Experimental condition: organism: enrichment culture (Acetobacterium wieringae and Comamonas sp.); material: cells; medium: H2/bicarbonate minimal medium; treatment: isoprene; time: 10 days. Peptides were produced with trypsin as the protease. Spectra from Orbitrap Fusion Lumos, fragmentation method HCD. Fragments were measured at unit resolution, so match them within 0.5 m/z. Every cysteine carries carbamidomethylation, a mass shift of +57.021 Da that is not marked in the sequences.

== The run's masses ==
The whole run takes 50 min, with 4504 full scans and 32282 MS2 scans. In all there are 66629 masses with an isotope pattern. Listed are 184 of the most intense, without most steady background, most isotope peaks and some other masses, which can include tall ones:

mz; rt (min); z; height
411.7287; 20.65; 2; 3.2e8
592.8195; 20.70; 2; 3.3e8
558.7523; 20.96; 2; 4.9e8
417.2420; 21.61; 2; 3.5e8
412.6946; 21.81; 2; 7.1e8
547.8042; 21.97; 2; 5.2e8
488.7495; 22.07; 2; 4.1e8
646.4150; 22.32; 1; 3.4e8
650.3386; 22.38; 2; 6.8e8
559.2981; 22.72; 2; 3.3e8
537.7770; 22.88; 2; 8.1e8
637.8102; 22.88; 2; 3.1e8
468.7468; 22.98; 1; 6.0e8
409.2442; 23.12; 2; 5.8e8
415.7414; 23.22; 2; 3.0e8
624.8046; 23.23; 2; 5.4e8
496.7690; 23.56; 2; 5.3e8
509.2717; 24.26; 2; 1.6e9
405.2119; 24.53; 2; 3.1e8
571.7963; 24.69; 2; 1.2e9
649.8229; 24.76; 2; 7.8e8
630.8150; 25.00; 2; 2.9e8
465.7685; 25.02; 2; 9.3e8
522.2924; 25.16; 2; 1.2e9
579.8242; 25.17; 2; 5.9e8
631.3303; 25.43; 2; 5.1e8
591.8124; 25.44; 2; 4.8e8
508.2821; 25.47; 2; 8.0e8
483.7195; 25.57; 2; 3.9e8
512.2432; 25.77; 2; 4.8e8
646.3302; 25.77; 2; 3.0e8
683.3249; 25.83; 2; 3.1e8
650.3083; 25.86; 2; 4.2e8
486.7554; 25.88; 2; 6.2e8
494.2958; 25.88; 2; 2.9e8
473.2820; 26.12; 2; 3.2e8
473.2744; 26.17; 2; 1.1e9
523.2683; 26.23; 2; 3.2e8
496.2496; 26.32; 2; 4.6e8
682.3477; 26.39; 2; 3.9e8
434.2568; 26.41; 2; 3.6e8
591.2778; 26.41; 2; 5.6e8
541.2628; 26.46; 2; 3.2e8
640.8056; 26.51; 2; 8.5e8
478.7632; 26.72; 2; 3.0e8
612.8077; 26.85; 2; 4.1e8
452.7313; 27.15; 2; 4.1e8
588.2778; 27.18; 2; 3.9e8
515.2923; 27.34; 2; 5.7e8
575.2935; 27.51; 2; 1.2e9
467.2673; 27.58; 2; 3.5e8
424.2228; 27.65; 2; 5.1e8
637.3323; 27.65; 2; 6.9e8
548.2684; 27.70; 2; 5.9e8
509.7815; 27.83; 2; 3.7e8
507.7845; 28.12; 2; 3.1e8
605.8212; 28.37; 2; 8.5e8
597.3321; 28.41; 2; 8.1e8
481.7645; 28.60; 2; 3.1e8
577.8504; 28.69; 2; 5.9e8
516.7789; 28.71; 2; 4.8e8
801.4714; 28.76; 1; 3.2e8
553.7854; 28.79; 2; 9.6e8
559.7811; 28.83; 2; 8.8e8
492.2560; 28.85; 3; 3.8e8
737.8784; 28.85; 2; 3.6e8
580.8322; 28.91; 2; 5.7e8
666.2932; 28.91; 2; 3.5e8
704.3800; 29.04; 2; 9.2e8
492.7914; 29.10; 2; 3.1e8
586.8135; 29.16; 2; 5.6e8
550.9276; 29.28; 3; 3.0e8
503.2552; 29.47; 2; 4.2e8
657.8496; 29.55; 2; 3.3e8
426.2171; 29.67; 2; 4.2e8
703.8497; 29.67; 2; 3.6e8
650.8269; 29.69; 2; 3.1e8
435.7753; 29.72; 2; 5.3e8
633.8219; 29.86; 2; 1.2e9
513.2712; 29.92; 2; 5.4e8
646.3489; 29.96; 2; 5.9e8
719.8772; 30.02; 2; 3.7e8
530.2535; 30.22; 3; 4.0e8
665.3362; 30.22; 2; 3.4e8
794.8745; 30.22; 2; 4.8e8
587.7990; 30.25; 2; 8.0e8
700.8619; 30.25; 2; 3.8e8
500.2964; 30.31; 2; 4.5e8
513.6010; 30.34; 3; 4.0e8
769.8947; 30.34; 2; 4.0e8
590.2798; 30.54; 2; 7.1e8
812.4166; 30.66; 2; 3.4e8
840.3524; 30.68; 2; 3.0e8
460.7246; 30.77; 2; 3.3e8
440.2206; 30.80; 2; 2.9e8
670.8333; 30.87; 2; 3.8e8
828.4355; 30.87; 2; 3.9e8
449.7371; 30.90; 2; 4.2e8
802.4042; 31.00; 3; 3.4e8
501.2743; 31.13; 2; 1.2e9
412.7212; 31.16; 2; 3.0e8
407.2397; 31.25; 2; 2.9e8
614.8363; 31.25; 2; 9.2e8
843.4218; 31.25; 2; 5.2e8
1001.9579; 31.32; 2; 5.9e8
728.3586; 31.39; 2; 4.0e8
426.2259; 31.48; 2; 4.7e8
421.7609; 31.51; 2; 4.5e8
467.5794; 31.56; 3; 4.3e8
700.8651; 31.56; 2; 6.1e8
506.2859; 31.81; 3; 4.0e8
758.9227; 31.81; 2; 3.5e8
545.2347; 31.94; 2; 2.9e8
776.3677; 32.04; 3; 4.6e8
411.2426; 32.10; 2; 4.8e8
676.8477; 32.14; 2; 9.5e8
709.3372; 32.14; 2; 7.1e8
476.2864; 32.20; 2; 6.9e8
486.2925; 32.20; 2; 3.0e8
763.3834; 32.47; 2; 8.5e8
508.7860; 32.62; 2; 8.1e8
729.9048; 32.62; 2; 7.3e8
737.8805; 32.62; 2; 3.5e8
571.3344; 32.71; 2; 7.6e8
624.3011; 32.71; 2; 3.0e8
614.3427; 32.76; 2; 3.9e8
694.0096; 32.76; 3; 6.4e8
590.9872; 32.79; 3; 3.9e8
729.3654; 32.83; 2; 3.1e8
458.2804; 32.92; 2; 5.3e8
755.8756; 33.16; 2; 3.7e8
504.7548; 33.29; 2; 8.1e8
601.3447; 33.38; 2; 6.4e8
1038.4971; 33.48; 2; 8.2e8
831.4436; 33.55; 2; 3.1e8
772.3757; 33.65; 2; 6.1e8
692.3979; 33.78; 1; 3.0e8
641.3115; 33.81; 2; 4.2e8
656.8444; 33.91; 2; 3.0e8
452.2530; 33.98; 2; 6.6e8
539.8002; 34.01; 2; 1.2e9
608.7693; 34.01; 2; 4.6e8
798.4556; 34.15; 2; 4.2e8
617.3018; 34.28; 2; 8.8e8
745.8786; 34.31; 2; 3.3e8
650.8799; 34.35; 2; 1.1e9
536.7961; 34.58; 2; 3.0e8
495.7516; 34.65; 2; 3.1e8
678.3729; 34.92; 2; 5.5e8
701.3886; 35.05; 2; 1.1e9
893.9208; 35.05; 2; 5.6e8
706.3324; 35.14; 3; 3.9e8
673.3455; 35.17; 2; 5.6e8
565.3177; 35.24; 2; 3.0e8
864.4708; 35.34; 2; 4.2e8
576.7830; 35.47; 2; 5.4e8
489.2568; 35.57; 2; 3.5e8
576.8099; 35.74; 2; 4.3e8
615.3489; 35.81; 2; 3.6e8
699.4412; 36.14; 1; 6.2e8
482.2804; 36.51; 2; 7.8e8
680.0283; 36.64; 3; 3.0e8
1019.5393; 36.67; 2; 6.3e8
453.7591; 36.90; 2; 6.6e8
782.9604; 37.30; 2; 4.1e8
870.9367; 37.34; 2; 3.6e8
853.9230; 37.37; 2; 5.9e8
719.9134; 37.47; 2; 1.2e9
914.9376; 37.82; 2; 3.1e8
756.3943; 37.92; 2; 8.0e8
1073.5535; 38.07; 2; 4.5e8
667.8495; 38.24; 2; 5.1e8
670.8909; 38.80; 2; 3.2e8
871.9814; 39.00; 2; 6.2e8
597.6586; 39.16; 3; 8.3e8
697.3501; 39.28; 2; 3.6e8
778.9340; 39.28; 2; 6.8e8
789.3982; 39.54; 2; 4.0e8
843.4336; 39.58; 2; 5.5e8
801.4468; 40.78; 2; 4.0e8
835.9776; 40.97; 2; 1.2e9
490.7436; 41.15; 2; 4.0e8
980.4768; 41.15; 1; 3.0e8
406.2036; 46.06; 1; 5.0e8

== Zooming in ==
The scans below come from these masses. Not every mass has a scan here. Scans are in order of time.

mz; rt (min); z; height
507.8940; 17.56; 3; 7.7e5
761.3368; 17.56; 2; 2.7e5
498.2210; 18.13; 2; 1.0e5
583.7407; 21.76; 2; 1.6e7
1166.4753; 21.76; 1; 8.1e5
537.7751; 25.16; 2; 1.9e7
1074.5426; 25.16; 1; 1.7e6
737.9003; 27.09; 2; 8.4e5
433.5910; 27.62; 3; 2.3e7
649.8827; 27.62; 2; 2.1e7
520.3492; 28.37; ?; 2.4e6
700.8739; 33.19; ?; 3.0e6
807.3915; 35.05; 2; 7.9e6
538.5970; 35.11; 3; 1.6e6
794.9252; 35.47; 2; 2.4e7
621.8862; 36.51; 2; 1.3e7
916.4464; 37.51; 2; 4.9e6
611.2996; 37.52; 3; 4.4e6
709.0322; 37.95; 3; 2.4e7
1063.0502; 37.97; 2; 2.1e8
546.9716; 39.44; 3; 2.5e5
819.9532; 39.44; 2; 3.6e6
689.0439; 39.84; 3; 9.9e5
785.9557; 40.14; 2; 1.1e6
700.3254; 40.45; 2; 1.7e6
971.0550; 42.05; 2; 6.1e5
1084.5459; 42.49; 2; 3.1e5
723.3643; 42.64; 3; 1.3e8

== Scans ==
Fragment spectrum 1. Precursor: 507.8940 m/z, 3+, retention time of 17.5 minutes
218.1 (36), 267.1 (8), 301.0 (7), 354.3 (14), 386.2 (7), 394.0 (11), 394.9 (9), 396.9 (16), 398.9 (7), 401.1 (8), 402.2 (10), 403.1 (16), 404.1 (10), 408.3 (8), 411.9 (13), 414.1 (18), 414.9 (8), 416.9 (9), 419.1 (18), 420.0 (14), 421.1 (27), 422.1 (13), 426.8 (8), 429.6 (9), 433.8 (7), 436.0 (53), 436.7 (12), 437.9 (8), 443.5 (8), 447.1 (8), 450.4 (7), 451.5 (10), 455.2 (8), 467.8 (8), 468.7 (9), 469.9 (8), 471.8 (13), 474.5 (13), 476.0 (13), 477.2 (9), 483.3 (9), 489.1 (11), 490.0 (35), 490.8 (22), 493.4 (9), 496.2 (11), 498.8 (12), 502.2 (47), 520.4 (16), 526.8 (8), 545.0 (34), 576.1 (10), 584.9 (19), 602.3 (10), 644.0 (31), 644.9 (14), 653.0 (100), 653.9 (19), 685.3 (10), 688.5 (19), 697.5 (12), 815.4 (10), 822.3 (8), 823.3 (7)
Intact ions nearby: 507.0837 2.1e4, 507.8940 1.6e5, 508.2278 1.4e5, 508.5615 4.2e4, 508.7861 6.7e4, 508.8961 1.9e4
Assignments: y2 +AK at 218.1, y4 +ND at 447.1, y7 +PDR at 815.4, y7^2 at 408.3, y9^2 +HS at 520.4, y10^2 +E at 584.9, b4 at 483.3, b11^2 at 653.0, b12^2 +A at 688.5, a4 at 455.2, b6^2 or b3 at 354.3, y11^3 or b11^3 at 436.0, parent-H2O^3 at 502.2
Sequence: TDHEHSPDRNDAK (0.99)

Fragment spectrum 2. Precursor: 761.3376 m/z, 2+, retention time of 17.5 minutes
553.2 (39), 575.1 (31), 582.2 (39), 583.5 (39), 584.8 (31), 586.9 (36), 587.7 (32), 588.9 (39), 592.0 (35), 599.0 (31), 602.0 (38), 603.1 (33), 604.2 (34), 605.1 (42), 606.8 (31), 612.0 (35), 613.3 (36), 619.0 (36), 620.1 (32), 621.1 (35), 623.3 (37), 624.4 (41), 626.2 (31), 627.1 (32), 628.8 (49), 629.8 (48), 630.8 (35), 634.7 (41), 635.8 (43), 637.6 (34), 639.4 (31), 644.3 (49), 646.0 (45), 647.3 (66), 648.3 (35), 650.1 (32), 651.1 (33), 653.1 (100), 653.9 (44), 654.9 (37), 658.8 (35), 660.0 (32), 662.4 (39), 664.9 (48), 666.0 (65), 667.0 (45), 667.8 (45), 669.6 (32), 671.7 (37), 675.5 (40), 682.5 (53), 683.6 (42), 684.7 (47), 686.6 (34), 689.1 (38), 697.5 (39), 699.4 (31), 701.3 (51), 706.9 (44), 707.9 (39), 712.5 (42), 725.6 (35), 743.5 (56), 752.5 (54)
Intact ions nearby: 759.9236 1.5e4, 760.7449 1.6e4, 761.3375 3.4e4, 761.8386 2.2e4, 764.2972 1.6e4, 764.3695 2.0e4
Assignments: parent-H2O^2 at 752.5
Sequence: TDHEHSPDRNDAK (0.90)

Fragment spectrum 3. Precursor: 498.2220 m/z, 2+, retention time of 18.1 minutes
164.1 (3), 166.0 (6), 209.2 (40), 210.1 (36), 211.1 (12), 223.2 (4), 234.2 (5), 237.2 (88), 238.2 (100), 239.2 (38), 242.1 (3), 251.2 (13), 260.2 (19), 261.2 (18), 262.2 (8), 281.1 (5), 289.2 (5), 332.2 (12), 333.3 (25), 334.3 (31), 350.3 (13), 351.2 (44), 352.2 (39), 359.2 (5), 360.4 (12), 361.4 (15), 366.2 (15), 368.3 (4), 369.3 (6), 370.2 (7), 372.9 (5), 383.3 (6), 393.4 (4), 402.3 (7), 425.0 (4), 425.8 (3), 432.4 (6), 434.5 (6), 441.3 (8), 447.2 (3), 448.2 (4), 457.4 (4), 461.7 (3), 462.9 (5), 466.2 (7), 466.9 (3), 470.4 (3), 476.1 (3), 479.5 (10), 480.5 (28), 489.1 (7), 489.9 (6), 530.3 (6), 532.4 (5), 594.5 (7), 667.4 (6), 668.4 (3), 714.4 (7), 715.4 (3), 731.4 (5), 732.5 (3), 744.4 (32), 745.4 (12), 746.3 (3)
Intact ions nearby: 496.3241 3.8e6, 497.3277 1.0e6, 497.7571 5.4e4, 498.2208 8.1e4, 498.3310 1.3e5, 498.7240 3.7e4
Assignments: none made
Sequence: none found

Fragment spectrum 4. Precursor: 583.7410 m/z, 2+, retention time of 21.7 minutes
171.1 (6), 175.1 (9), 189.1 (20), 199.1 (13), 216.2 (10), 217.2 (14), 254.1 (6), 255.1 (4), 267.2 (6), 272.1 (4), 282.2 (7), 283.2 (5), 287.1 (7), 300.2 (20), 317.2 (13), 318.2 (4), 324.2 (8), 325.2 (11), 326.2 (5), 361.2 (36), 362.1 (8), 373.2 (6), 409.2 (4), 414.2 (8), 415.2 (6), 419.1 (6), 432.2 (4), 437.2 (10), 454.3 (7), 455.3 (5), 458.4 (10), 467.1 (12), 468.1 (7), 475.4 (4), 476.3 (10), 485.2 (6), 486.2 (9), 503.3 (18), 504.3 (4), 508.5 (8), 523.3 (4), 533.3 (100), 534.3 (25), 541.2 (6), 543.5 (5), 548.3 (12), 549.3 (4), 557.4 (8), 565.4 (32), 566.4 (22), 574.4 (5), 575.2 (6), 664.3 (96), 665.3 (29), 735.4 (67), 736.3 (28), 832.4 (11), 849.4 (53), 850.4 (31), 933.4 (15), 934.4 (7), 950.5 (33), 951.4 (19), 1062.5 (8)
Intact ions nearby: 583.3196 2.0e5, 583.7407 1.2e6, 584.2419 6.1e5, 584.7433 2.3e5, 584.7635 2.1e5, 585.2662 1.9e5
Assignments: y1 +R at 175.1, y3 +GE at 361.2, y4 +D at 476.3, y5 +G at 533.3, y5^2 at 267.2, y6 +M at 664.3, y7 +A at 735.4, y8 +N at 849.4, y9 +T at 950.5, b2 +DT at 217.2, b4 +TN at 432.2, b5 +A at 503.3, y2-NH3 at 287.1, y8-NH3 at 832.4, y9-NH3 at 933.4, b2-H2O at 199.1, b3-H2O at 300.2, b4-H2O at 414.2, b5-H2O at 485.2, b5-NH3 at 486.2, a2 at 189.1, y3 isotope at 362.1, b5 isotope at 504.3, y5 isotope at 534.3, y6 isotope at 665.3, y7 isotope at 736.3, y8 isotope at 850.4, y9-NH3 isotope at 934.4, y9 isotope at 951.4
Sequence: DTTNAMGDGER (0.99)

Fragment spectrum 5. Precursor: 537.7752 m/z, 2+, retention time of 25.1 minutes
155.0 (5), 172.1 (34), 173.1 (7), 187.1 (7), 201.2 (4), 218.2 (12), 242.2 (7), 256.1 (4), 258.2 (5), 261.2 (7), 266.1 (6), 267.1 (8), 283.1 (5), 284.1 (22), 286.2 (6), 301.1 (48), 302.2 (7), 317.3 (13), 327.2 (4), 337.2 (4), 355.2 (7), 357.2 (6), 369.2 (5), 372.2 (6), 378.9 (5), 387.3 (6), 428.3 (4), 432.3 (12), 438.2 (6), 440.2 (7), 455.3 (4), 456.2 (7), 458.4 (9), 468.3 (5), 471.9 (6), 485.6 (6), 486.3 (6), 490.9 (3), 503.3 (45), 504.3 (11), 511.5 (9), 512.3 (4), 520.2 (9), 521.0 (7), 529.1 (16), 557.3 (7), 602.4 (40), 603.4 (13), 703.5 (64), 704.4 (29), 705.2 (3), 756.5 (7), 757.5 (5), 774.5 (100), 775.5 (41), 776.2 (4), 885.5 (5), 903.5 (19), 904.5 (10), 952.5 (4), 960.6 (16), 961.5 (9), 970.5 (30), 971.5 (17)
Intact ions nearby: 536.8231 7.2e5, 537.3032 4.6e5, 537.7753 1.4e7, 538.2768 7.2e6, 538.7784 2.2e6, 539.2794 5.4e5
Assignments: y2 +AK at 218.2, y3 +V at 317.3, y4 +D at 432.3, y5 +A at 503.3, y6 +V at 602.4, y7 +T at 703.5, y8 +A at 774.5, y9 +E at 903.5, y10 +G at 960.6, b2 +NG at 172.1, b3 +E at 301.1, b4 +A at 372.2, y2-NH3 at 201.2, y5-NH3 at 486.3, y8-H2O at 756.5, y9-H2O at 885.5, b2-NH3 at 155.0, b3-H2O at 283.1, b3-NH3 at 284.1, b4-NH3 at 355.2, b5-H2O at 455.3, b5-NH3 at 456.2, parent-H2O^2 at 529.1, y5 isotope at 504.3, y6 isotope at 603.4, y7 isotope at 704.4, y8 isotope at 775.5, y9 isotope at 904.5, y10 isotope at 961.5
Sequence: NGEATVADVAK (0.99)

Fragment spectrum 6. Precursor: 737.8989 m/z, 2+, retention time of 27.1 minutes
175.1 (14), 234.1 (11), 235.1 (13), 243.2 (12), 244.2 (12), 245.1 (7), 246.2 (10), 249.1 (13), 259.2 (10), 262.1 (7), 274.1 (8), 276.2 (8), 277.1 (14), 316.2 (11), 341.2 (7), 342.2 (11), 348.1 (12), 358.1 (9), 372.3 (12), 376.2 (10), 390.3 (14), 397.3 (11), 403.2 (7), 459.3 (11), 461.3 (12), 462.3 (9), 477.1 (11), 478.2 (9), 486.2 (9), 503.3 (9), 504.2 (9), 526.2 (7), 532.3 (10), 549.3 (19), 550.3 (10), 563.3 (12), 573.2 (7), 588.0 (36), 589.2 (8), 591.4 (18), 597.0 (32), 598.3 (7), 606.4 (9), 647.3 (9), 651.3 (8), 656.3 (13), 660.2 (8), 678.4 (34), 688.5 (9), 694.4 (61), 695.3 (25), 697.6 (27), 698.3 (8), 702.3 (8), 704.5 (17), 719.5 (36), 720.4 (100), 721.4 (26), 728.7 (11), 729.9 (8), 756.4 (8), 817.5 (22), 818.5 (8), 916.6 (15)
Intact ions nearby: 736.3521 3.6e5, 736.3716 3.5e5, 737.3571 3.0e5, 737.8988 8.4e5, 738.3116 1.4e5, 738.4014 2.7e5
Assignments: none made
Sequence: unknown

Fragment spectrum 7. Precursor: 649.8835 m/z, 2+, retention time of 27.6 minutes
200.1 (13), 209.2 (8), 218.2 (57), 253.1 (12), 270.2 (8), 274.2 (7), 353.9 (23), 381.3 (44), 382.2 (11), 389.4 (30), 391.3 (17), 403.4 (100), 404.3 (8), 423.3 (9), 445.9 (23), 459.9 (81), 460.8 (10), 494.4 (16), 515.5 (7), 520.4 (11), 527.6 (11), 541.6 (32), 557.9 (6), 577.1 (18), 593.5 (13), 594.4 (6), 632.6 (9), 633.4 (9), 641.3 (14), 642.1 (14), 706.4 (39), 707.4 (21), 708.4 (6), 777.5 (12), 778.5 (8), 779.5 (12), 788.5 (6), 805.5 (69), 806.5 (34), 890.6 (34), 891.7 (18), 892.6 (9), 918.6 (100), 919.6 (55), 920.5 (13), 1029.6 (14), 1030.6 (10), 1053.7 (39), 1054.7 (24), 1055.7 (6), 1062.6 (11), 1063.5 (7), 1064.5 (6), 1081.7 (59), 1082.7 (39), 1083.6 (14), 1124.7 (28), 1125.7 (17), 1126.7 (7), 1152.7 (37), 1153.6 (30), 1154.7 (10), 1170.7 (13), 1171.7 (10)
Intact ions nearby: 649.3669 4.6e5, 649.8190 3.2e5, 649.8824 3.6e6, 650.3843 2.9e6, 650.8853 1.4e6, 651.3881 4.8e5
Assignments: y2 +AK at 218.2, y3 +Y at 381.3, y4 +L at 494.4, y7 +GEV at 779.5, y9 +HI at 1029.6, y9^2 at 515.5, b2 +LR at 270.2, b4 +HI at 520.4, b6 +GE at 706.4, b6^2 at 353.9, b7 +V at 805.5, b7^2 at 403.4, b8 +L at 918.6, b8^2 at 459.9, b9 +Y at 1081.7, b9^2 at 541.6, b10 +A at 1152.7, b10^2 at 577.1, y2-H2O at 200.1, b2-NH3 at 253.1, b7-NH3 at 788.5, a7 at 777.5, a10 at 1124.7, y5 or y10^2 at 593.5, y3 isotope at 382.2, b6 isotope at 707.4, b7 isotope at 806.5, b8 isotope at 919.6, y9 isotope at 1030.6, b9 isotope at 1082.7, b10 isotope at 1153.6
Sequence: LRHIGEVLYAK (0.99)

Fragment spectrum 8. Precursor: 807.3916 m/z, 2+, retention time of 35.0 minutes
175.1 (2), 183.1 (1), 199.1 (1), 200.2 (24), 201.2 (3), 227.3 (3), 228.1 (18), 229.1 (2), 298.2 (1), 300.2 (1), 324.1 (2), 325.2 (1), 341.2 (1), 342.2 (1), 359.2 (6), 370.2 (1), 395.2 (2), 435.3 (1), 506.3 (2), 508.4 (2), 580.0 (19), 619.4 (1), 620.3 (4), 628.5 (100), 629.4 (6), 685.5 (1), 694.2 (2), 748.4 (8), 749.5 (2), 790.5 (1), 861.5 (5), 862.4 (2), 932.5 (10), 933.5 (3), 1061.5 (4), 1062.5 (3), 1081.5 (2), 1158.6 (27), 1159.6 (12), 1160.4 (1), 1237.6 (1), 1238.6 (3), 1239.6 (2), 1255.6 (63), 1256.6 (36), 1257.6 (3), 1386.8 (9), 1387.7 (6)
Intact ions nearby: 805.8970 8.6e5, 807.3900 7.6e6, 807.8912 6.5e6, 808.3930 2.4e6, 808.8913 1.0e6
Assignments: y1 +R at 175.1, y4 +AME at 506.3, y5 +N at 620.3, y6 +Q at 748.4, y7 +I at 861.5, y8 +A at 932.5, y9 +E at 1061.5, y10 +P at 1158.6, y10^2 at 580.0, y11 +P at 1255.6, y11^2 at 628.5, y12 +M at 1386.8, b2 +NI at 228.1, b3 +M at 359.2, y11-H2O at 1237.6, y11-NH3 at 1238.6, b3-H2O at 341.2, a2 at 200.2, y6 isotope at 749.5, y7 isotope at 862.4, y8 isotope at 933.5, y9 isotope at 1062.5, y10 isotope at 1159.6, y11-NH3 isotope at 1239.6, y11 isotope at 1256.6, y12 isotope at 1387.7
Sequence: NIMPPEAIQNAMER (0.99)

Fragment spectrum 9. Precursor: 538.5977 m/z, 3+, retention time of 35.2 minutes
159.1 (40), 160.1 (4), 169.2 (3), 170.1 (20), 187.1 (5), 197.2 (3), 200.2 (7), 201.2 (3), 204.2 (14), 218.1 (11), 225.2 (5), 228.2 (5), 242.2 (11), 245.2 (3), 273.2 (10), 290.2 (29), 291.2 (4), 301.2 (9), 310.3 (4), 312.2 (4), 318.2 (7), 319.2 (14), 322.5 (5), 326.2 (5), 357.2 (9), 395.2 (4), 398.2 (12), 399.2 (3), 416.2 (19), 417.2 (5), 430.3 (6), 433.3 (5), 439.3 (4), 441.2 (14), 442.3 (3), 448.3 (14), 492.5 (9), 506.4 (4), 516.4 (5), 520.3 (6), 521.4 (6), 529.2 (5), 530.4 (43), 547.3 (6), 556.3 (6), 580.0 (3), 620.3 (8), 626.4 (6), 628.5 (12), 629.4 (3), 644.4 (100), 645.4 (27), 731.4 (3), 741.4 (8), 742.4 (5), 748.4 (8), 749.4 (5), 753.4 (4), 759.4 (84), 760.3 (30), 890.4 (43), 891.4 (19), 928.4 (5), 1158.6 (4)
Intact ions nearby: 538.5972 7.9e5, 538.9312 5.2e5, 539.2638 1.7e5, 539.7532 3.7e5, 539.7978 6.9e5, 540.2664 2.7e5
Same neutral mass as scan 8, in a different charge state and at about the same time. Shared peaks include that scan's b2, y4, y5, y6, y10, y10^2 and y11^2.
Assignments: y3^2 +MER at 218.1, y4 +A at 506.4, y5 +N at 620.3, y6 +Q at 748.4, y10 at 1158.6, y10^2 at 580.0, y11^2 +P at 628.5, b2 +NI at 228.2, b7 at 753.4, y6-NH3 at 731.4, b4-NH3 at 439.3, a2 at 200.2, y6 isotope at 749.4
Sequence: NIMPPEAIQNAMER (0.90)

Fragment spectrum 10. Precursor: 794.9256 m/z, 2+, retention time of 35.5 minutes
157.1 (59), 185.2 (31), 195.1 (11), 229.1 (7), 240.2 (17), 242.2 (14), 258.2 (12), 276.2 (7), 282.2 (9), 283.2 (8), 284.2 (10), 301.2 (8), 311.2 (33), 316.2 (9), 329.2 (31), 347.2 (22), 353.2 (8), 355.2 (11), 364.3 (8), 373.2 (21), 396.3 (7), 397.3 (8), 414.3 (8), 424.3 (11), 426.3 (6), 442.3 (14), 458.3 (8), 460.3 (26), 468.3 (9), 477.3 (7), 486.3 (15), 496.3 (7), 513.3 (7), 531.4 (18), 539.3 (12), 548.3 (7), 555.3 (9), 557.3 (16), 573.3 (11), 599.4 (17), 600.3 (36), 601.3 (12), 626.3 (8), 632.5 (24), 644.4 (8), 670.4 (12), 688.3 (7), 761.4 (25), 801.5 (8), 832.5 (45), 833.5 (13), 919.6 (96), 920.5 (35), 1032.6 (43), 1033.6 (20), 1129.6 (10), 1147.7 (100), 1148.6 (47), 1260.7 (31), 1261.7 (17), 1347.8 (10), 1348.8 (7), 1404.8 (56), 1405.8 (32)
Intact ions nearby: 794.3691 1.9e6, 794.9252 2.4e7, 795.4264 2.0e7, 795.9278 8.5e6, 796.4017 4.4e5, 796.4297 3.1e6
Assignments: y2 +EK at 276.2, y3 +A at 347.2, y4 +L at 460.3, y5 +A at 531.4, y6 +T at 632.5, y7 +E at 761.4, y8 +A at 832.5, y9 +S at 919.6, y10 +L at 1032.6, y11 +D at 1147.7, y12 +I at 1260.7, y13 +S at 1347.8, y14 +G at 1404.8, b2 +AI at 185.2, b3 +G at 242.2, b4 +S at 329.2, b5 +I at 442.3, b6 +D at 557.3, b7 +L at 670.4, b12 at 1129.6, y2-H2O at 258.2, y5-H2O at 513.3, b4-H2O at 311.2, b5-H2O at 424.3, b6-H2O at 539.3, a2 at 157.1, a4 at 301.2, a5 at 414.3, y8 isotope at 833.5, y9 isotope at 920.5, y10 isotope at 1033.6, y11 isotope at 1148.6, y12 isotope at 1261.7, y13 isotope at 1348.8, y14 isotope at 1405.8
Sequence: AIGSIDLSAETALAEK (0.99)

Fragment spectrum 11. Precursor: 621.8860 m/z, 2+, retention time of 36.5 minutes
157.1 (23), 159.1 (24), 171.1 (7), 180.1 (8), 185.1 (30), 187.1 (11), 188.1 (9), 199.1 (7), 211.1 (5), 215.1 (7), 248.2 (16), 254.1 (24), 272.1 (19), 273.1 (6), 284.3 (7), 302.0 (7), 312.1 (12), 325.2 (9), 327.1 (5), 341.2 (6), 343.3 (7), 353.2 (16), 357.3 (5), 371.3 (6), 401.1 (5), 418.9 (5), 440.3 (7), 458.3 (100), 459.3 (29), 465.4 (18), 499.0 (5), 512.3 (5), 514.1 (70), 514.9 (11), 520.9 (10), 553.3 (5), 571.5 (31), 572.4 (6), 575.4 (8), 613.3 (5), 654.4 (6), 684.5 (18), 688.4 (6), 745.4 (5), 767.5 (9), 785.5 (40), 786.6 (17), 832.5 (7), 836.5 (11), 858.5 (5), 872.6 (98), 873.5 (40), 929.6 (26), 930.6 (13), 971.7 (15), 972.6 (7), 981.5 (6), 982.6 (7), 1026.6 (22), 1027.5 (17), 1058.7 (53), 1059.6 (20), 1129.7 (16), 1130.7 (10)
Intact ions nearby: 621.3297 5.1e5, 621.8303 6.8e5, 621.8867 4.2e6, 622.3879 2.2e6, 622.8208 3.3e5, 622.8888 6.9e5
Assignments: y2 +TK at 248.2, y5 +LPI at 571.5, y6 +I at 684.5, y7 +T at 785.5, y8 +S at 872.6, y9 +V at 971.7, y10 +S at 1058.7, y11 +A at 1129.7, b2 +LA at 185.1, b3 +S at 272.1, b4 +V at 371.3, y5-H2O at 553.3, y10-H2O^2 at 520.9, b3-H2O at 254.1, b4-H2O at 353.2, b7-H2O at 654.4, b8-H2O at 767.5, a2 at 157.1, y4 or b5 at 458.3, y5 isotope at 572.4, y7 isotope at 786.6, y8 isotope at 873.5, y9 isotope at 972.6, y10 isotope at 1059.6, y11 isotope at 1130.7
Sequence: LASVSTILPITK (0.99)

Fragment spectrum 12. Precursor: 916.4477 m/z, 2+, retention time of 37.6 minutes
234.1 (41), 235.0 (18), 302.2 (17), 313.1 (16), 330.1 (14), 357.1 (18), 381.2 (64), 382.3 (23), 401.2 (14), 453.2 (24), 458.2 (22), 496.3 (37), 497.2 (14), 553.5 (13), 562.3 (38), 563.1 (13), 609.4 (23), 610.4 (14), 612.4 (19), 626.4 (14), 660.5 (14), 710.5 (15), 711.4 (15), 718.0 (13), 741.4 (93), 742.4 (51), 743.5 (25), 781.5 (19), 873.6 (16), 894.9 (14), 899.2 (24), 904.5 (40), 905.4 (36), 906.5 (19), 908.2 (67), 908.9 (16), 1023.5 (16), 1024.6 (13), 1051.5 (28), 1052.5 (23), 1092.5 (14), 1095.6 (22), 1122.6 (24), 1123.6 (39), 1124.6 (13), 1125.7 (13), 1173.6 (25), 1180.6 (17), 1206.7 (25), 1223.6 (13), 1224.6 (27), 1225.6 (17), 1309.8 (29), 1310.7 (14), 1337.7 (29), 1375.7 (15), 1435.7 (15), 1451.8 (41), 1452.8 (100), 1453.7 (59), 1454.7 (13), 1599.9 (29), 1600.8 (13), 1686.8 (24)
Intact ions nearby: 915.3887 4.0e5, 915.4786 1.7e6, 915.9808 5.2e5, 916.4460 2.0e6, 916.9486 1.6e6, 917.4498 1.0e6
Assignments: y2 +SK at 234.1, y3 +F at 381.2, y4 +D at 496.3, y5 +L at 609.4, y6 +T at 710.5, y7 +A at 781.5, y10 +DYF at 1206.7, b3 +RAE at 357.1, b4 +T at 458.2, b6 +PA at 626.4, b7 +D at 741.4, b8 +Y at 904.5, b9 +F at 1051.5, b10 +A at 1122.6, b11 +T at 1223.6, b11^2 at 612.4, b13 +LD at 1451.8, y3 isotope at 382.3, y4 isotope at 497.2, b7 isotope at 742.4, b9 isotope at 1052.5
Sequence: RAETPADYFATLDFSK (0.99)

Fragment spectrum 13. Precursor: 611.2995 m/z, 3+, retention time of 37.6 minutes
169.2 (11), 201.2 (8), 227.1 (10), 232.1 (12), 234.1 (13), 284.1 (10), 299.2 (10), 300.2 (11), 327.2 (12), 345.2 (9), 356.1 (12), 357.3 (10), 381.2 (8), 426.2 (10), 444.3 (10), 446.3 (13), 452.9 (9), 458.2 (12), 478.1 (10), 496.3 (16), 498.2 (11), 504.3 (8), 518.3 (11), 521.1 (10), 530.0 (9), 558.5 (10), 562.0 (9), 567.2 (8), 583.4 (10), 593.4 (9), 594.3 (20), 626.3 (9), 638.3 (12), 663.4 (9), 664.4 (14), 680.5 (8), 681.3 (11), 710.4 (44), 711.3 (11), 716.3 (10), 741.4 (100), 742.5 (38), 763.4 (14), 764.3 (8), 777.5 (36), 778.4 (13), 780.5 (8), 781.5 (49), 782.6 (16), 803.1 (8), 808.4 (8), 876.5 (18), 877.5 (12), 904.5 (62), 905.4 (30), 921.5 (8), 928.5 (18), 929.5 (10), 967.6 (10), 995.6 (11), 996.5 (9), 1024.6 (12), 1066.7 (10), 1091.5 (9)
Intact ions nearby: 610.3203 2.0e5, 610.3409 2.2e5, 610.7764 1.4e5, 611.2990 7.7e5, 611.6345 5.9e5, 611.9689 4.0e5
The same neutral mass as scan 12, in a different charge state and at about the same time. The peaks in common include scan 12's b6, b7, b8, y2, y3, y4, y6 and y7.
Assignments: y2 +SK at 234.1, y3 +F at 381.2, y4 +D at 496.3, y6 +TL at 710.4, y7 +A at 781.5, y8 +F at 928.5, y9 +Y at 1091.5, y14^2 at 803.1, b3 +RAE at 357.3, b4 +T at 458.2, b6 +PA at 626.3, b7 +D at 741.4, b8 +Y at 904.5, b8^2 at 452.9, b10^2 +FA at 562.0, y7-H2O at 763.4, y6 isotope at 711.3, b7 isotope at 742.5, y7-H2O isotope at 764.3, y7 isotope at 782.6, b8 isotope at 905.4, y8 isotope at 929.5
Sequence: RAETPADYFATLDFSK (0.99)

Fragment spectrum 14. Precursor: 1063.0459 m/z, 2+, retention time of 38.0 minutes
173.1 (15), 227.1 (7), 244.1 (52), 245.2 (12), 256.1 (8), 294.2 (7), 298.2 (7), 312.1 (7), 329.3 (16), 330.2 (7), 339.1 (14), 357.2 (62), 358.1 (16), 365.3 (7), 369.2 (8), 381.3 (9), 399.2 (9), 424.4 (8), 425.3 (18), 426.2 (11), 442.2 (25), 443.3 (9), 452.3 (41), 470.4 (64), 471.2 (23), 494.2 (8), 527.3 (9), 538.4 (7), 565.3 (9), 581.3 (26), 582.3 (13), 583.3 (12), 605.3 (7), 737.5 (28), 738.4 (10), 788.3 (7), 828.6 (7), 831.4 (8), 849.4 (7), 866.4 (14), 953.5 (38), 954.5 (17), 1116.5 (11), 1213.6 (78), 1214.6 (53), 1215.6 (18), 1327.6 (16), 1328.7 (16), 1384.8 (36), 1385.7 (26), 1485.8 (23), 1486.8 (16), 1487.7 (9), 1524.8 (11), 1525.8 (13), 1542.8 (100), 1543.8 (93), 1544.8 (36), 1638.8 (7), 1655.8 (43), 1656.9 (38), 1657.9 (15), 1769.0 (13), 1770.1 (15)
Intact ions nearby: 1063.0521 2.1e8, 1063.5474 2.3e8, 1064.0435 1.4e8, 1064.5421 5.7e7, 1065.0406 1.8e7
Assignments: y2 +FK at 294.2, y3 +A at 365.3, y4 +E at 494.2, y5 +S at 581.3, y7 +GV at 737.5, y8 +E at 866.4, y9 +S at 953.5, y10 +Y at 1116.5, y11 +P at 1213.6, y12 +N at 1327.6, y13 +G at 1384.8, y14 +T at 1485.8, y15 +G at 1542.8, y16 +I at 1655.8, y16^2 at 828.6, y17 +L at 1769.0, b2 +TA at 173.1, b3 +A at 244.1, b4 +L at 357.2, b5 +L at 470.4, y8-NH3 at 849.4, y15-H2O at 1524.8, y15-NH3 at 1525.8, y16-NH3 at 1638.8, b3-NH3 at 227.1, b4-H2O at 339.1, b5-H2O at 452.3, b6-H2O at 565.3, a4 at 329.3, a5 at 442.2, b4 isotope at 358.1, b5 isotope at 471.2, y5 isotope at 582.3, y7 isotope at 738.4, y9 isotope at 954.5, y11 isotope at 1214.6, y12 isotope at 1328.7, y13 isotope at 1385.7, y14 isotope at 1486.8, y15 isotope at 1543.8, y16 isotope at 1656.9, y17 isotope at 1770.1
Sequence: TAALLIGTGNPYSEGVSEAFK (0.99)

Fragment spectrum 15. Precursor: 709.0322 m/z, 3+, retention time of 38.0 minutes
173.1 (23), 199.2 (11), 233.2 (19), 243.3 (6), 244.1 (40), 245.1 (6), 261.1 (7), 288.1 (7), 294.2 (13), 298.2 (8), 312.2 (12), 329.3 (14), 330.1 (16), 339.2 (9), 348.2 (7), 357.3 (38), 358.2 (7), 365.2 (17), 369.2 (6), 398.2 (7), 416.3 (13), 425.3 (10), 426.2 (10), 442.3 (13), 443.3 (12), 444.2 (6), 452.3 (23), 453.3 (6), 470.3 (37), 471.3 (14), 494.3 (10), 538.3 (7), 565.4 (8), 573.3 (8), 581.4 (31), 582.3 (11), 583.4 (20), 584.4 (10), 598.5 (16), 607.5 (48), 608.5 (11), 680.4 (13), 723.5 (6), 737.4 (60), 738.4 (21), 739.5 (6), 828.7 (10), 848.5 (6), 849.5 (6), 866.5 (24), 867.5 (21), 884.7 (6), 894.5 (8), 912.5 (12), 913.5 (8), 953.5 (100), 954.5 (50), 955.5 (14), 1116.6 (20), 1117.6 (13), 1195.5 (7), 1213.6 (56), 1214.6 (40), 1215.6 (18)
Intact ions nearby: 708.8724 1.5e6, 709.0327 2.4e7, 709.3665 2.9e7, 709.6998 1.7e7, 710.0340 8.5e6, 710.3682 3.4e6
The same neutral mass as scan 14, at another charge and at about the same time. Shared peaks include that scan's y4, y5, y7, y8, y9, y10, y11 and y16^2.
Assignments: y2 +FK at 294.2, y3 +A at 365.2, y4 +E at 494.3, y5 +S at 581.4, y6 +V at 680.4, y7 +G at 737.4, y7^2 at 369.2, y8 +E at 866.5, y9 +S at 953.5, y10 +Y at 1116.6, y11 +P at 1213.6, y11^2 at 607.5, y16^2 at 828.7, b2 +TA at 173.1, b3 +A at 244.1, b4 +L at 357.3, b5 +L at 470.3, b6 +I at 583.4, b10 at 912.5, y3-NH3 at 348.2, y8-H2O at 848.5, y8-NH3 at 849.5, y11-H2O at 1195.5, y11-H2O^2 at 598.5, b4-H2O at 339.2, b5-H2O at 452.3, b6-H2O at 565.4, b10-H2O at 894.5, a4 at 329.3, b4 isotope at 358.2, b5-H2O isotope at 453.3, b5 isotope at 471.3, y5 isotope at 582.3, b6 isotope at 584.4, y7 isotope at 738.4, b10 isotope at 913.5, y9 isotope at 954.5, y10 isotope at 1117.6, y11 isotope at 1214.6
Sequence: TAALLIGTGNPYSEGVSEAFK (0.99)

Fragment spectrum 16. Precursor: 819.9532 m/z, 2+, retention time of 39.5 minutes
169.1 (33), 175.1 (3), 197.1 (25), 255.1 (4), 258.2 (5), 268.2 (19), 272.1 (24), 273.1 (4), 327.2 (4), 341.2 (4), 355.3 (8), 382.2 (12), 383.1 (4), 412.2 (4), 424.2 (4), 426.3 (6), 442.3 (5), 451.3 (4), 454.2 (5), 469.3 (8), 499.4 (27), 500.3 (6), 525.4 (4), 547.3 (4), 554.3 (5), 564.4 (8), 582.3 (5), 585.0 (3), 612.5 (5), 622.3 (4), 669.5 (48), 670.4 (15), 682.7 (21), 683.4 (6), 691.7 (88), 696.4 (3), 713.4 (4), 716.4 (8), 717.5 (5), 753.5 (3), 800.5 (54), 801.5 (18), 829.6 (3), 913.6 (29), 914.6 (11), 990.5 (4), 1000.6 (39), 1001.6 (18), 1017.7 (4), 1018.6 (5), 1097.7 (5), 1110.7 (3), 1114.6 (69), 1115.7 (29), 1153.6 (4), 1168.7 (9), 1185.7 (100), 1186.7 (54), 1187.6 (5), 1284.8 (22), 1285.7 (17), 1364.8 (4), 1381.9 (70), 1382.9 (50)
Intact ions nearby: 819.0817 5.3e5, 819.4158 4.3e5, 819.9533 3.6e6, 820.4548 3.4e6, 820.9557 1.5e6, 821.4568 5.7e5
Assignments: y1 +R at 175.1, y2 +P at 272.1, y4 +GI at 442.3, y5 +G at 499.4, y6 +L at 612.5, y7 +G at 669.5, y8 +M at 800.5, y9 +L at 913.6, y10 +S at 1000.6, y11 +N at 1114.6, y12 +A at 1185.7, y13 +V at 1284.8, y14 +P at 1381.9, y14^2 at 691.7, b3 +SGI at 258.2, b4 +P at 355.3, b5 +V at 454.2, b6 +A at 525.4, y2-NH3 at 255.1, y4-H2O at 424.2, y11-NH3 at 1097.7, y12-NH3 at 1168.7, y14-NH3 at 1364.8, y14-H2O^2 at 682.7, b7-NH3 at 622.3, a4 at 327.2, a5 at 426.3, y5 isotope at 500.3, y7 isotope at 670.4, y8 isotope at 801.5, y9 isotope at 914.6, y10 isotope at 1001.6, y11 isotope at 1115.7, y12 isotope at 1186.7, y13 isotope at 1285.7, y14 isotope at 1382.9
Sequence: SGIPVANSLMGLGGIPR (0.99)

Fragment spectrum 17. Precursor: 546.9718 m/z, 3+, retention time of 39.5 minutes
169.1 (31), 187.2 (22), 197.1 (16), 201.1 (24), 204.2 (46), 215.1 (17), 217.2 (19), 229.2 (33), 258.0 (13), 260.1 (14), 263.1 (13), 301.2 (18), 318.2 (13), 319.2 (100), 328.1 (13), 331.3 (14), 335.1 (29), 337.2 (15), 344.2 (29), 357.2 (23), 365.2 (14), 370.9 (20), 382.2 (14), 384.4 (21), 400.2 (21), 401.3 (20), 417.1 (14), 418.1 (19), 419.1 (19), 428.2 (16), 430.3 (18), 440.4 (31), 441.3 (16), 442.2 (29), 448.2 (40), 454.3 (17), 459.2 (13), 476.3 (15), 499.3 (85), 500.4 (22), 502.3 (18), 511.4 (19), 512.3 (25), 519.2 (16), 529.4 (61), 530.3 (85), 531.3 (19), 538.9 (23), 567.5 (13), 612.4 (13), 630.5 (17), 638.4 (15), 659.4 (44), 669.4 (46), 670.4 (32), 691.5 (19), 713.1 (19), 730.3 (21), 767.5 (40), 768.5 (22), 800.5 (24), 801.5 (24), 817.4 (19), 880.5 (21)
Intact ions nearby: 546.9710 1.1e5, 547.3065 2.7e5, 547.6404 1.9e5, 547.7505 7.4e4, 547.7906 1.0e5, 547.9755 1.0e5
Same neutral mass as scan 16, at another charge and at about the same time. Shared peaks include scan 16's b3, b5, y4, y5, y6, y7, y8 and y14^2.
Assignments: y4 at 442.2, y5 +G at 499.3, y6 +L at 612.4, y7 +G at 669.4, y8 +M at 800.5, y14^2 at 691.5, b3 +SGI at 258.0, b5 +PV at 454.3, b4-H2O at 337.2, y5 isotope at 500.4
Sequence: SGIPVANSLMGLGGIPR (0.99)

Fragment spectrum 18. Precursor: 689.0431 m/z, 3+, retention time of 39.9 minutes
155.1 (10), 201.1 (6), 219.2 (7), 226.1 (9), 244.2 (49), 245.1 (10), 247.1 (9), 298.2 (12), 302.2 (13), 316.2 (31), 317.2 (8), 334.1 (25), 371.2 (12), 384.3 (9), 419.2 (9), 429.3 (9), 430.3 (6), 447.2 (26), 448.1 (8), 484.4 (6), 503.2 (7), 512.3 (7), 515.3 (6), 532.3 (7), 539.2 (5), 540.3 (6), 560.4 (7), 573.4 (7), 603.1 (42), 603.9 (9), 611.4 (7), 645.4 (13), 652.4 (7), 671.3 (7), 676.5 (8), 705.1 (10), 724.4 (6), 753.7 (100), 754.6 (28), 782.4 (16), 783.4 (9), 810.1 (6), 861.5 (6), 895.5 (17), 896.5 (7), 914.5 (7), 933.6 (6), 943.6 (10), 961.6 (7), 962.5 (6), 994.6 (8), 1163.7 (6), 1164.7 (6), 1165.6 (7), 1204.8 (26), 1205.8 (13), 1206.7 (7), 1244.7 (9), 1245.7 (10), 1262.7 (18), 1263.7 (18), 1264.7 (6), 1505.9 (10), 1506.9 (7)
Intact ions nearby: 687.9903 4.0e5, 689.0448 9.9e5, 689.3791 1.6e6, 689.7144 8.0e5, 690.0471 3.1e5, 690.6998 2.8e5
Assignments: y2 +PK at 244.2, y7 at 645.4, y8 +H at 782.4, y9 +L at 895.5, y10 +V at 994.6, y12 +PL at 1204.8, y12^2 at 603.1, y13^2 +F at 676.5, y14^2 +G at 705.1, y15 +P at 1505.9, y15^2 at 753.7, b2 +IS at 201.1, b3 +D at 316.2, b4 +M at 447.2, b5 +L at 560.4, b8 +PGF at 861.5, b3-H2O at 298.2, b4-H2O at 429.3, a4 at 419.2, a5 at 532.3, b4 isotope at 448.1, y8 isotope at 783.4, y9 isotope at 896.5, y12 isotope at 1205.8, y15 isotope at 1506.9
Sequence: ISDMLPGFPLVLHGASSVPK (0.99)

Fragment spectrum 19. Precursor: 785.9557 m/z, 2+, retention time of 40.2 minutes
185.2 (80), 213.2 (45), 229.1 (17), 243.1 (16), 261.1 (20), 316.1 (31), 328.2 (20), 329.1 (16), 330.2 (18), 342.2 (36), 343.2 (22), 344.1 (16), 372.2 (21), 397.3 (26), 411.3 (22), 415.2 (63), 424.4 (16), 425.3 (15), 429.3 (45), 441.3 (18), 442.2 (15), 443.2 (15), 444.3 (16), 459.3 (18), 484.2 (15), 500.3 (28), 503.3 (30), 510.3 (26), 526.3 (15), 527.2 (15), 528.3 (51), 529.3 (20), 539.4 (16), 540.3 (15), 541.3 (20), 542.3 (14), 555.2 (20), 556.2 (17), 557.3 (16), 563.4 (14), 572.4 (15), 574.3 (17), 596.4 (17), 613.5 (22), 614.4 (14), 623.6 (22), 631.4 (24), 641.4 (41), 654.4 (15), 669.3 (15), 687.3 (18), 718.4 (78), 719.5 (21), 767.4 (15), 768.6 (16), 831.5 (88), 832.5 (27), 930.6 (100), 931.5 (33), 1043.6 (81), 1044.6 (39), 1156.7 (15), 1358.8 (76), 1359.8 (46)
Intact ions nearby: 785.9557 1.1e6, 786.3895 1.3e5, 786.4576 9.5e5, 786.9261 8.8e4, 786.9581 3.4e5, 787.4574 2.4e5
Assignments: y2 +NK at 261.1, y4 +LE at 503.3, y5 +Q at 631.4, y6 +S at 718.4, y7 +L at 831.5, y8 +V at 930.6, y9 +L at 1043.6, y10 +I at 1156.7, y12 +SD at 1358.8, b2 +LV at 213.2, b4 +SD at 415.2, b5 +I at 528.3, b6 +L at 641.4, y2-H2O at 243.1, y3-H2O at 372.2, b4-H2O at 397.3, b5-H2O at 510.3, a2 at 185.2, a5 at 500.3, a6 at 613.5, b5 isotope at 529.3, y6 isotope at 719.5, y7 isotope at 832.5, y8 isotope at 931.5, y9 isotope at 1044.6, y12 isotope at 1359.8
Sequence: LVSDILVLSQLENK (0.99)

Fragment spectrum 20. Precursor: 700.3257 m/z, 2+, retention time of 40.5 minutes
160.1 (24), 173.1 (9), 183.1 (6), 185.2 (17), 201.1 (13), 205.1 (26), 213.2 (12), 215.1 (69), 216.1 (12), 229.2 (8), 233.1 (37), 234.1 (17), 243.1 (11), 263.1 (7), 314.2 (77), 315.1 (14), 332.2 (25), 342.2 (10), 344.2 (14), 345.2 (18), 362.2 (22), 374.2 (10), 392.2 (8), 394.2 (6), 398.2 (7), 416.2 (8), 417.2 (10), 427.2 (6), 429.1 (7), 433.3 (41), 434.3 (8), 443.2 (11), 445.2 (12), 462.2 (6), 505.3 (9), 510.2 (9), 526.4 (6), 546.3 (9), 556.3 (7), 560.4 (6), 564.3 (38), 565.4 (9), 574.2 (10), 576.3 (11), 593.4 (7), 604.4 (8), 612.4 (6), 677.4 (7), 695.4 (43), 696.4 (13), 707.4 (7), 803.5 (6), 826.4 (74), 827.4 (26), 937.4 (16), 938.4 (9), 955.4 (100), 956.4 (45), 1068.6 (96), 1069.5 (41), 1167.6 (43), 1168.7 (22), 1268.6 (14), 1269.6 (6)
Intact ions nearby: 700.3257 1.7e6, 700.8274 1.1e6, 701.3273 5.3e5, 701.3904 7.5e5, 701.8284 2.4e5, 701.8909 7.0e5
Assignments: y2 +SK at 234.1, y3 +Q at 362.2, y4 +A at 433.3, y5 +M at 564.3, y6 +M at 695.4, y7 +M at 826.4, y8 +E at 955.4, y9 +L at 1068.6, y10 +V at 1167.6, y11 +T at 1268.6, b2 +MT at 233.1, b3 +V at 332.2, b4 +L at 445.2, y3-H2O at 344.2, y3-NH3 at 345.2, y4-NH3 at 416.2, y8-H2O at 937.4, b2-H2O at 215.1, b3-H2O at 314.2, b4-H2O at 427.2, b5-H2O at 556.3, a2 at 205.1, a4 at 417.2, a5 or y5-H2O at 546.3, y4 isotope at 434.3, y5 isotope at 565.4, y6 isotope at 696.4, y7 isotope at 827.4, y8 isotope at 956.4, y9 isotope at 1069.5, y10 isotope at 1168.7, y11 isotope at 1269.6
Sequence: MTVLEMMMAQSK (0.99)

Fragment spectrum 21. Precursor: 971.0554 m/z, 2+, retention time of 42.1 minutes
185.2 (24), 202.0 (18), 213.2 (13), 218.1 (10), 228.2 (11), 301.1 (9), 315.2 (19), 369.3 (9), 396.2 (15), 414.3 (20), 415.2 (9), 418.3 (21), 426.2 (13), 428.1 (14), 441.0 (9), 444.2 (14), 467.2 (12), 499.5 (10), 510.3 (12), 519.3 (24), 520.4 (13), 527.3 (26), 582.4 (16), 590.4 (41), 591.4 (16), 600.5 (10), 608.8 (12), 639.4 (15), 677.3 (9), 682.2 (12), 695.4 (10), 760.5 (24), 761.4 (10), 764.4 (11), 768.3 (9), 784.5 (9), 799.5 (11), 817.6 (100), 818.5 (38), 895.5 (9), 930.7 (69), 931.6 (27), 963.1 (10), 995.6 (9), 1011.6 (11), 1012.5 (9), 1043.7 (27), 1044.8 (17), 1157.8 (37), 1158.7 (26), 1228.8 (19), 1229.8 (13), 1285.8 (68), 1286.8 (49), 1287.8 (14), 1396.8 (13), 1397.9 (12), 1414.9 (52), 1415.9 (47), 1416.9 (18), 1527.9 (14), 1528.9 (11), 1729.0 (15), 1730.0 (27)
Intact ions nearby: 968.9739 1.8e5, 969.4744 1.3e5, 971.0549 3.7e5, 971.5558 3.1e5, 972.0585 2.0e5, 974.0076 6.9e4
Assignments: y2 +AK at 218.1, y4 +SL at 418.3, y5 +T at 519.3, y6 +A at 590.4, y8 +GI at 760.5, y9 +G at 817.6, y10 +L at 930.7, y11 +L at 1043.7, y12 +N at 1157.8, y13 +A at 1228.8, y14 +G at 1285.8, y15 +E at 1414.9, y16 +L at 1527.9, y18 +SN at 1729.0, b2 +IV at 213.2, b4 +SN at 414.3, b5 +L at 527.3, b8 +EGA at 784.5, b10 +NL at 1011.6, y9-H2O at 799.5, y15-H2O at 1396.8, b4-H2O at 396.2, b5-NH3 at 510.3, b6-NH3 at 639.4, b7-H2O at 695.4, a2 at 185.2, a5 at 499.5, y6 isotope at 591.4, y8 isotope at 761.4, y9 isotope at 818.5, y10 isotope at 931.6, y11 isotope at 1044.8, y12 isotope at 1158.7, y13 isotope at 1229.8, y14 isotope at 1286.8, y15-H2O isotope at 1397.9, y15 isotope at 1415.9, y16 isotope at 1528.9
Sequence: IVSNLEGANLLGGIATSLAK (0.99)

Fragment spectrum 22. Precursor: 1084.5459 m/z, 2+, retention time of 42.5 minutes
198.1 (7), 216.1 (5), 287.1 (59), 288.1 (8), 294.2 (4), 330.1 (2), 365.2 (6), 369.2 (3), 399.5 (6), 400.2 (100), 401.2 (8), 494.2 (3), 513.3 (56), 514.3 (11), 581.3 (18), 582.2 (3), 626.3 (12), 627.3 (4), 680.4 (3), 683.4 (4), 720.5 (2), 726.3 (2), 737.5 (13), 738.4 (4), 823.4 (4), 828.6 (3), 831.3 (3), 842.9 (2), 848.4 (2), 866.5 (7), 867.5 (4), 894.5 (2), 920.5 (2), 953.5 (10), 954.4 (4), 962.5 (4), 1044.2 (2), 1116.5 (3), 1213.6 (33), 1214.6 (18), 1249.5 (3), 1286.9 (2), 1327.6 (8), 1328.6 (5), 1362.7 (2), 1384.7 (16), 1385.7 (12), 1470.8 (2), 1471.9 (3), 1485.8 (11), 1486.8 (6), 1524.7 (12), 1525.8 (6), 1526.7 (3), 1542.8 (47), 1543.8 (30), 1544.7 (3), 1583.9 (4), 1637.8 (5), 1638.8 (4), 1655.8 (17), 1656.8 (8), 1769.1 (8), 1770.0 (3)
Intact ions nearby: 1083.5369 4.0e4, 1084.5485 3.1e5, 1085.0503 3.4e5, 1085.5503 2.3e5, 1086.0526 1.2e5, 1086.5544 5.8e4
Relative to scan 14, this peptide measures about 43.00 Da heavier. Recurring here: scan 14's y11, y12, y13, y14, y15, y16, y16^2 and y17. Moved by the same mass: scan 14's b2 to 216.1, b3 to 287.1, b4 to 400.2, b5 to 513.3.
Assignments: y2 +FK at 294.2, y3 +A at 365.2, y4 +E at 494.2, y5 +S at 581.3, y6 +V at 680.4, y7 +G at 737.5, y8 +E at 866.5, y9 +S at 953.5, y10 +Y at 1116.5, y11 +P at 1213.6, y12 +N at 1327.6, y13 +G at 1384.7, y14 +T at 1485.8, y15 +G at 1542.8, y16 +I at 1655.8, y16^2 at 828.6, y17 +L at 1769.1, b2 +[+43.0058]-TA at 216.1, b3 +A at 287.1, b4 +L at 400.2, b5 +L at 513.3, b6 +I at 626.3, b7 +G at 683.4, y7-NH3 at 720.5, y8-H2O at 848.4, y15-H2O at 1524.7, y16-H2O at 1637.8, b2-H2O at 198.1, b9-H2O at 823.4, b15-H2O at 1470.8, b15-NH3 at 1471.9, b4 isotope at 401.2, b5 isotope at 514.3, y5 isotope at 582.2, b6 isotope at 627.3, y7 isotope at 738.4, y8 isotope at 867.5, y9 isotope at 954.4, y11 isotope at 1214.6, y12 isotope at 1328.6, y13 isotope at 1385.7, y14 isotope at 1486.8, y15 isotope at 1543.8, y16 isotope at 1656.8, y17 isotope at 1770.0
Sequence: [+43.0058]-TAALLIGTGNPYSEGVSEAFK (0.90)

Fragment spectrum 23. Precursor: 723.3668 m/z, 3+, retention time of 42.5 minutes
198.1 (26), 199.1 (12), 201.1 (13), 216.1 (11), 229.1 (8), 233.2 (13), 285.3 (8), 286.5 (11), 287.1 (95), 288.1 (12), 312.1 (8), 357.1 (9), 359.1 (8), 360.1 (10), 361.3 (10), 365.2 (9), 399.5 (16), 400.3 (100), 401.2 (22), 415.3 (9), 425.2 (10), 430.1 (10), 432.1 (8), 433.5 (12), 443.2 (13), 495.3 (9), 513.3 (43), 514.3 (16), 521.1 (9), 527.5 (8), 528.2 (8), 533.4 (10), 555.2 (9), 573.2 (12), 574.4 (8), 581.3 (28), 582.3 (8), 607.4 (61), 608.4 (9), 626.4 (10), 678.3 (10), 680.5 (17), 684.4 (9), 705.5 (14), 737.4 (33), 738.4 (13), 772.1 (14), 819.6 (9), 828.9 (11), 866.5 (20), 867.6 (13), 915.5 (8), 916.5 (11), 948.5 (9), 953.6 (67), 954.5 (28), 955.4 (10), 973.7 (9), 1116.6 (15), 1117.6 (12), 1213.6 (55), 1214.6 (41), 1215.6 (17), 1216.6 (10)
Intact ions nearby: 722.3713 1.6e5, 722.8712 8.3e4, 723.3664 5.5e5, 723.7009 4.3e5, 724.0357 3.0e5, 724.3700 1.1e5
The same neutral mass as scan 22, at another charge and at about the same time. Shared peaks include that scan's y3, y5, y6, y7, y8, y9, y10 and y11.
Assignments: y3 +AFK at 365.2, y5 +SE at 581.3, y6 +V at 680.5, y7 +G at 737.4, y8 +E at 866.5, y9 +S at 953.6, y10 +Y at 1116.6, y11 +P at 1213.6, y11^2 at 607.4, y15^2 at 772.1, b2 +[+43.0058]-TA at 216.1, b3 +A at 287.1, b4 +L at 400.3, b5 +L at 513.3, b6 +I at 626.4, b5-H2O at 495.3, y16^2 or b17-H2O^2 at 828.9, b4 isotope at 401.2, b5 isotope at 514.3, y5 isotope at 582.3, y7 isotope at 738.4, y8 isotope at 867.6, y9 isotope at 954.5, y10 isotope at 1117.6, y11 isotope at 1214.6
Sequence: [+43.0058]-TAALLIGTGNPYSEGVSEAFK (0.90)

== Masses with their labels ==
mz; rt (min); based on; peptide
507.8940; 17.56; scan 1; TDHEHSPDRNDAK
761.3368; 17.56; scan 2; TDHEHSPDRNDAK
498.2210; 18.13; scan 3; unknown
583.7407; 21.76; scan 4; DTTNAMGDGER
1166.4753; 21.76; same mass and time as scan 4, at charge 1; DTTNAMGDGER
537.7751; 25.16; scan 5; NGEATVADVAK
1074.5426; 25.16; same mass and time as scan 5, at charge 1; NGEATVADVAK
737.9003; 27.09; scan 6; unknown
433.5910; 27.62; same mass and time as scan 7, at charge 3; LRHIGEVLYAK
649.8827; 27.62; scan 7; LRHIGEVLYAK
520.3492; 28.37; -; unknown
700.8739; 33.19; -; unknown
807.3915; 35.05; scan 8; NIMPPEAIQNAMER
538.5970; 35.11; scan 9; NIMPPEAIQNAMER
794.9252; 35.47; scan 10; AIGSIDLSAETALAEK
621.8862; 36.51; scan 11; LASVSTILPITK
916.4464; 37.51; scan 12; RAETPADYFATLDFSK
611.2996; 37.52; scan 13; RAETPADYFATLDFSK
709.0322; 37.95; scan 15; TAALLIGTGNPYSEGVSEAFK
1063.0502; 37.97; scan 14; TAALLIGTGNPYSEGVSEAFK
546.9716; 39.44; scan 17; SGIPVANSLMGLGGIPR
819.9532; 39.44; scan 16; SGIPVANSLMGLGGIPR
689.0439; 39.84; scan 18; ISDMLPGFPLVLHGASSVPK
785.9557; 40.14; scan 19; LVSDILVLSQLENK
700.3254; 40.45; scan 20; MTVLEMMMAQSK
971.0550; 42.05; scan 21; IVSNLEGANLLGGIATSLAK
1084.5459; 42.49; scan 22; [+43.0058]-TAALLIGTGNPYSEGVSEAFK
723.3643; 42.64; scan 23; [+43.0058]-TAALLIGTGNPYSEGVSEAFK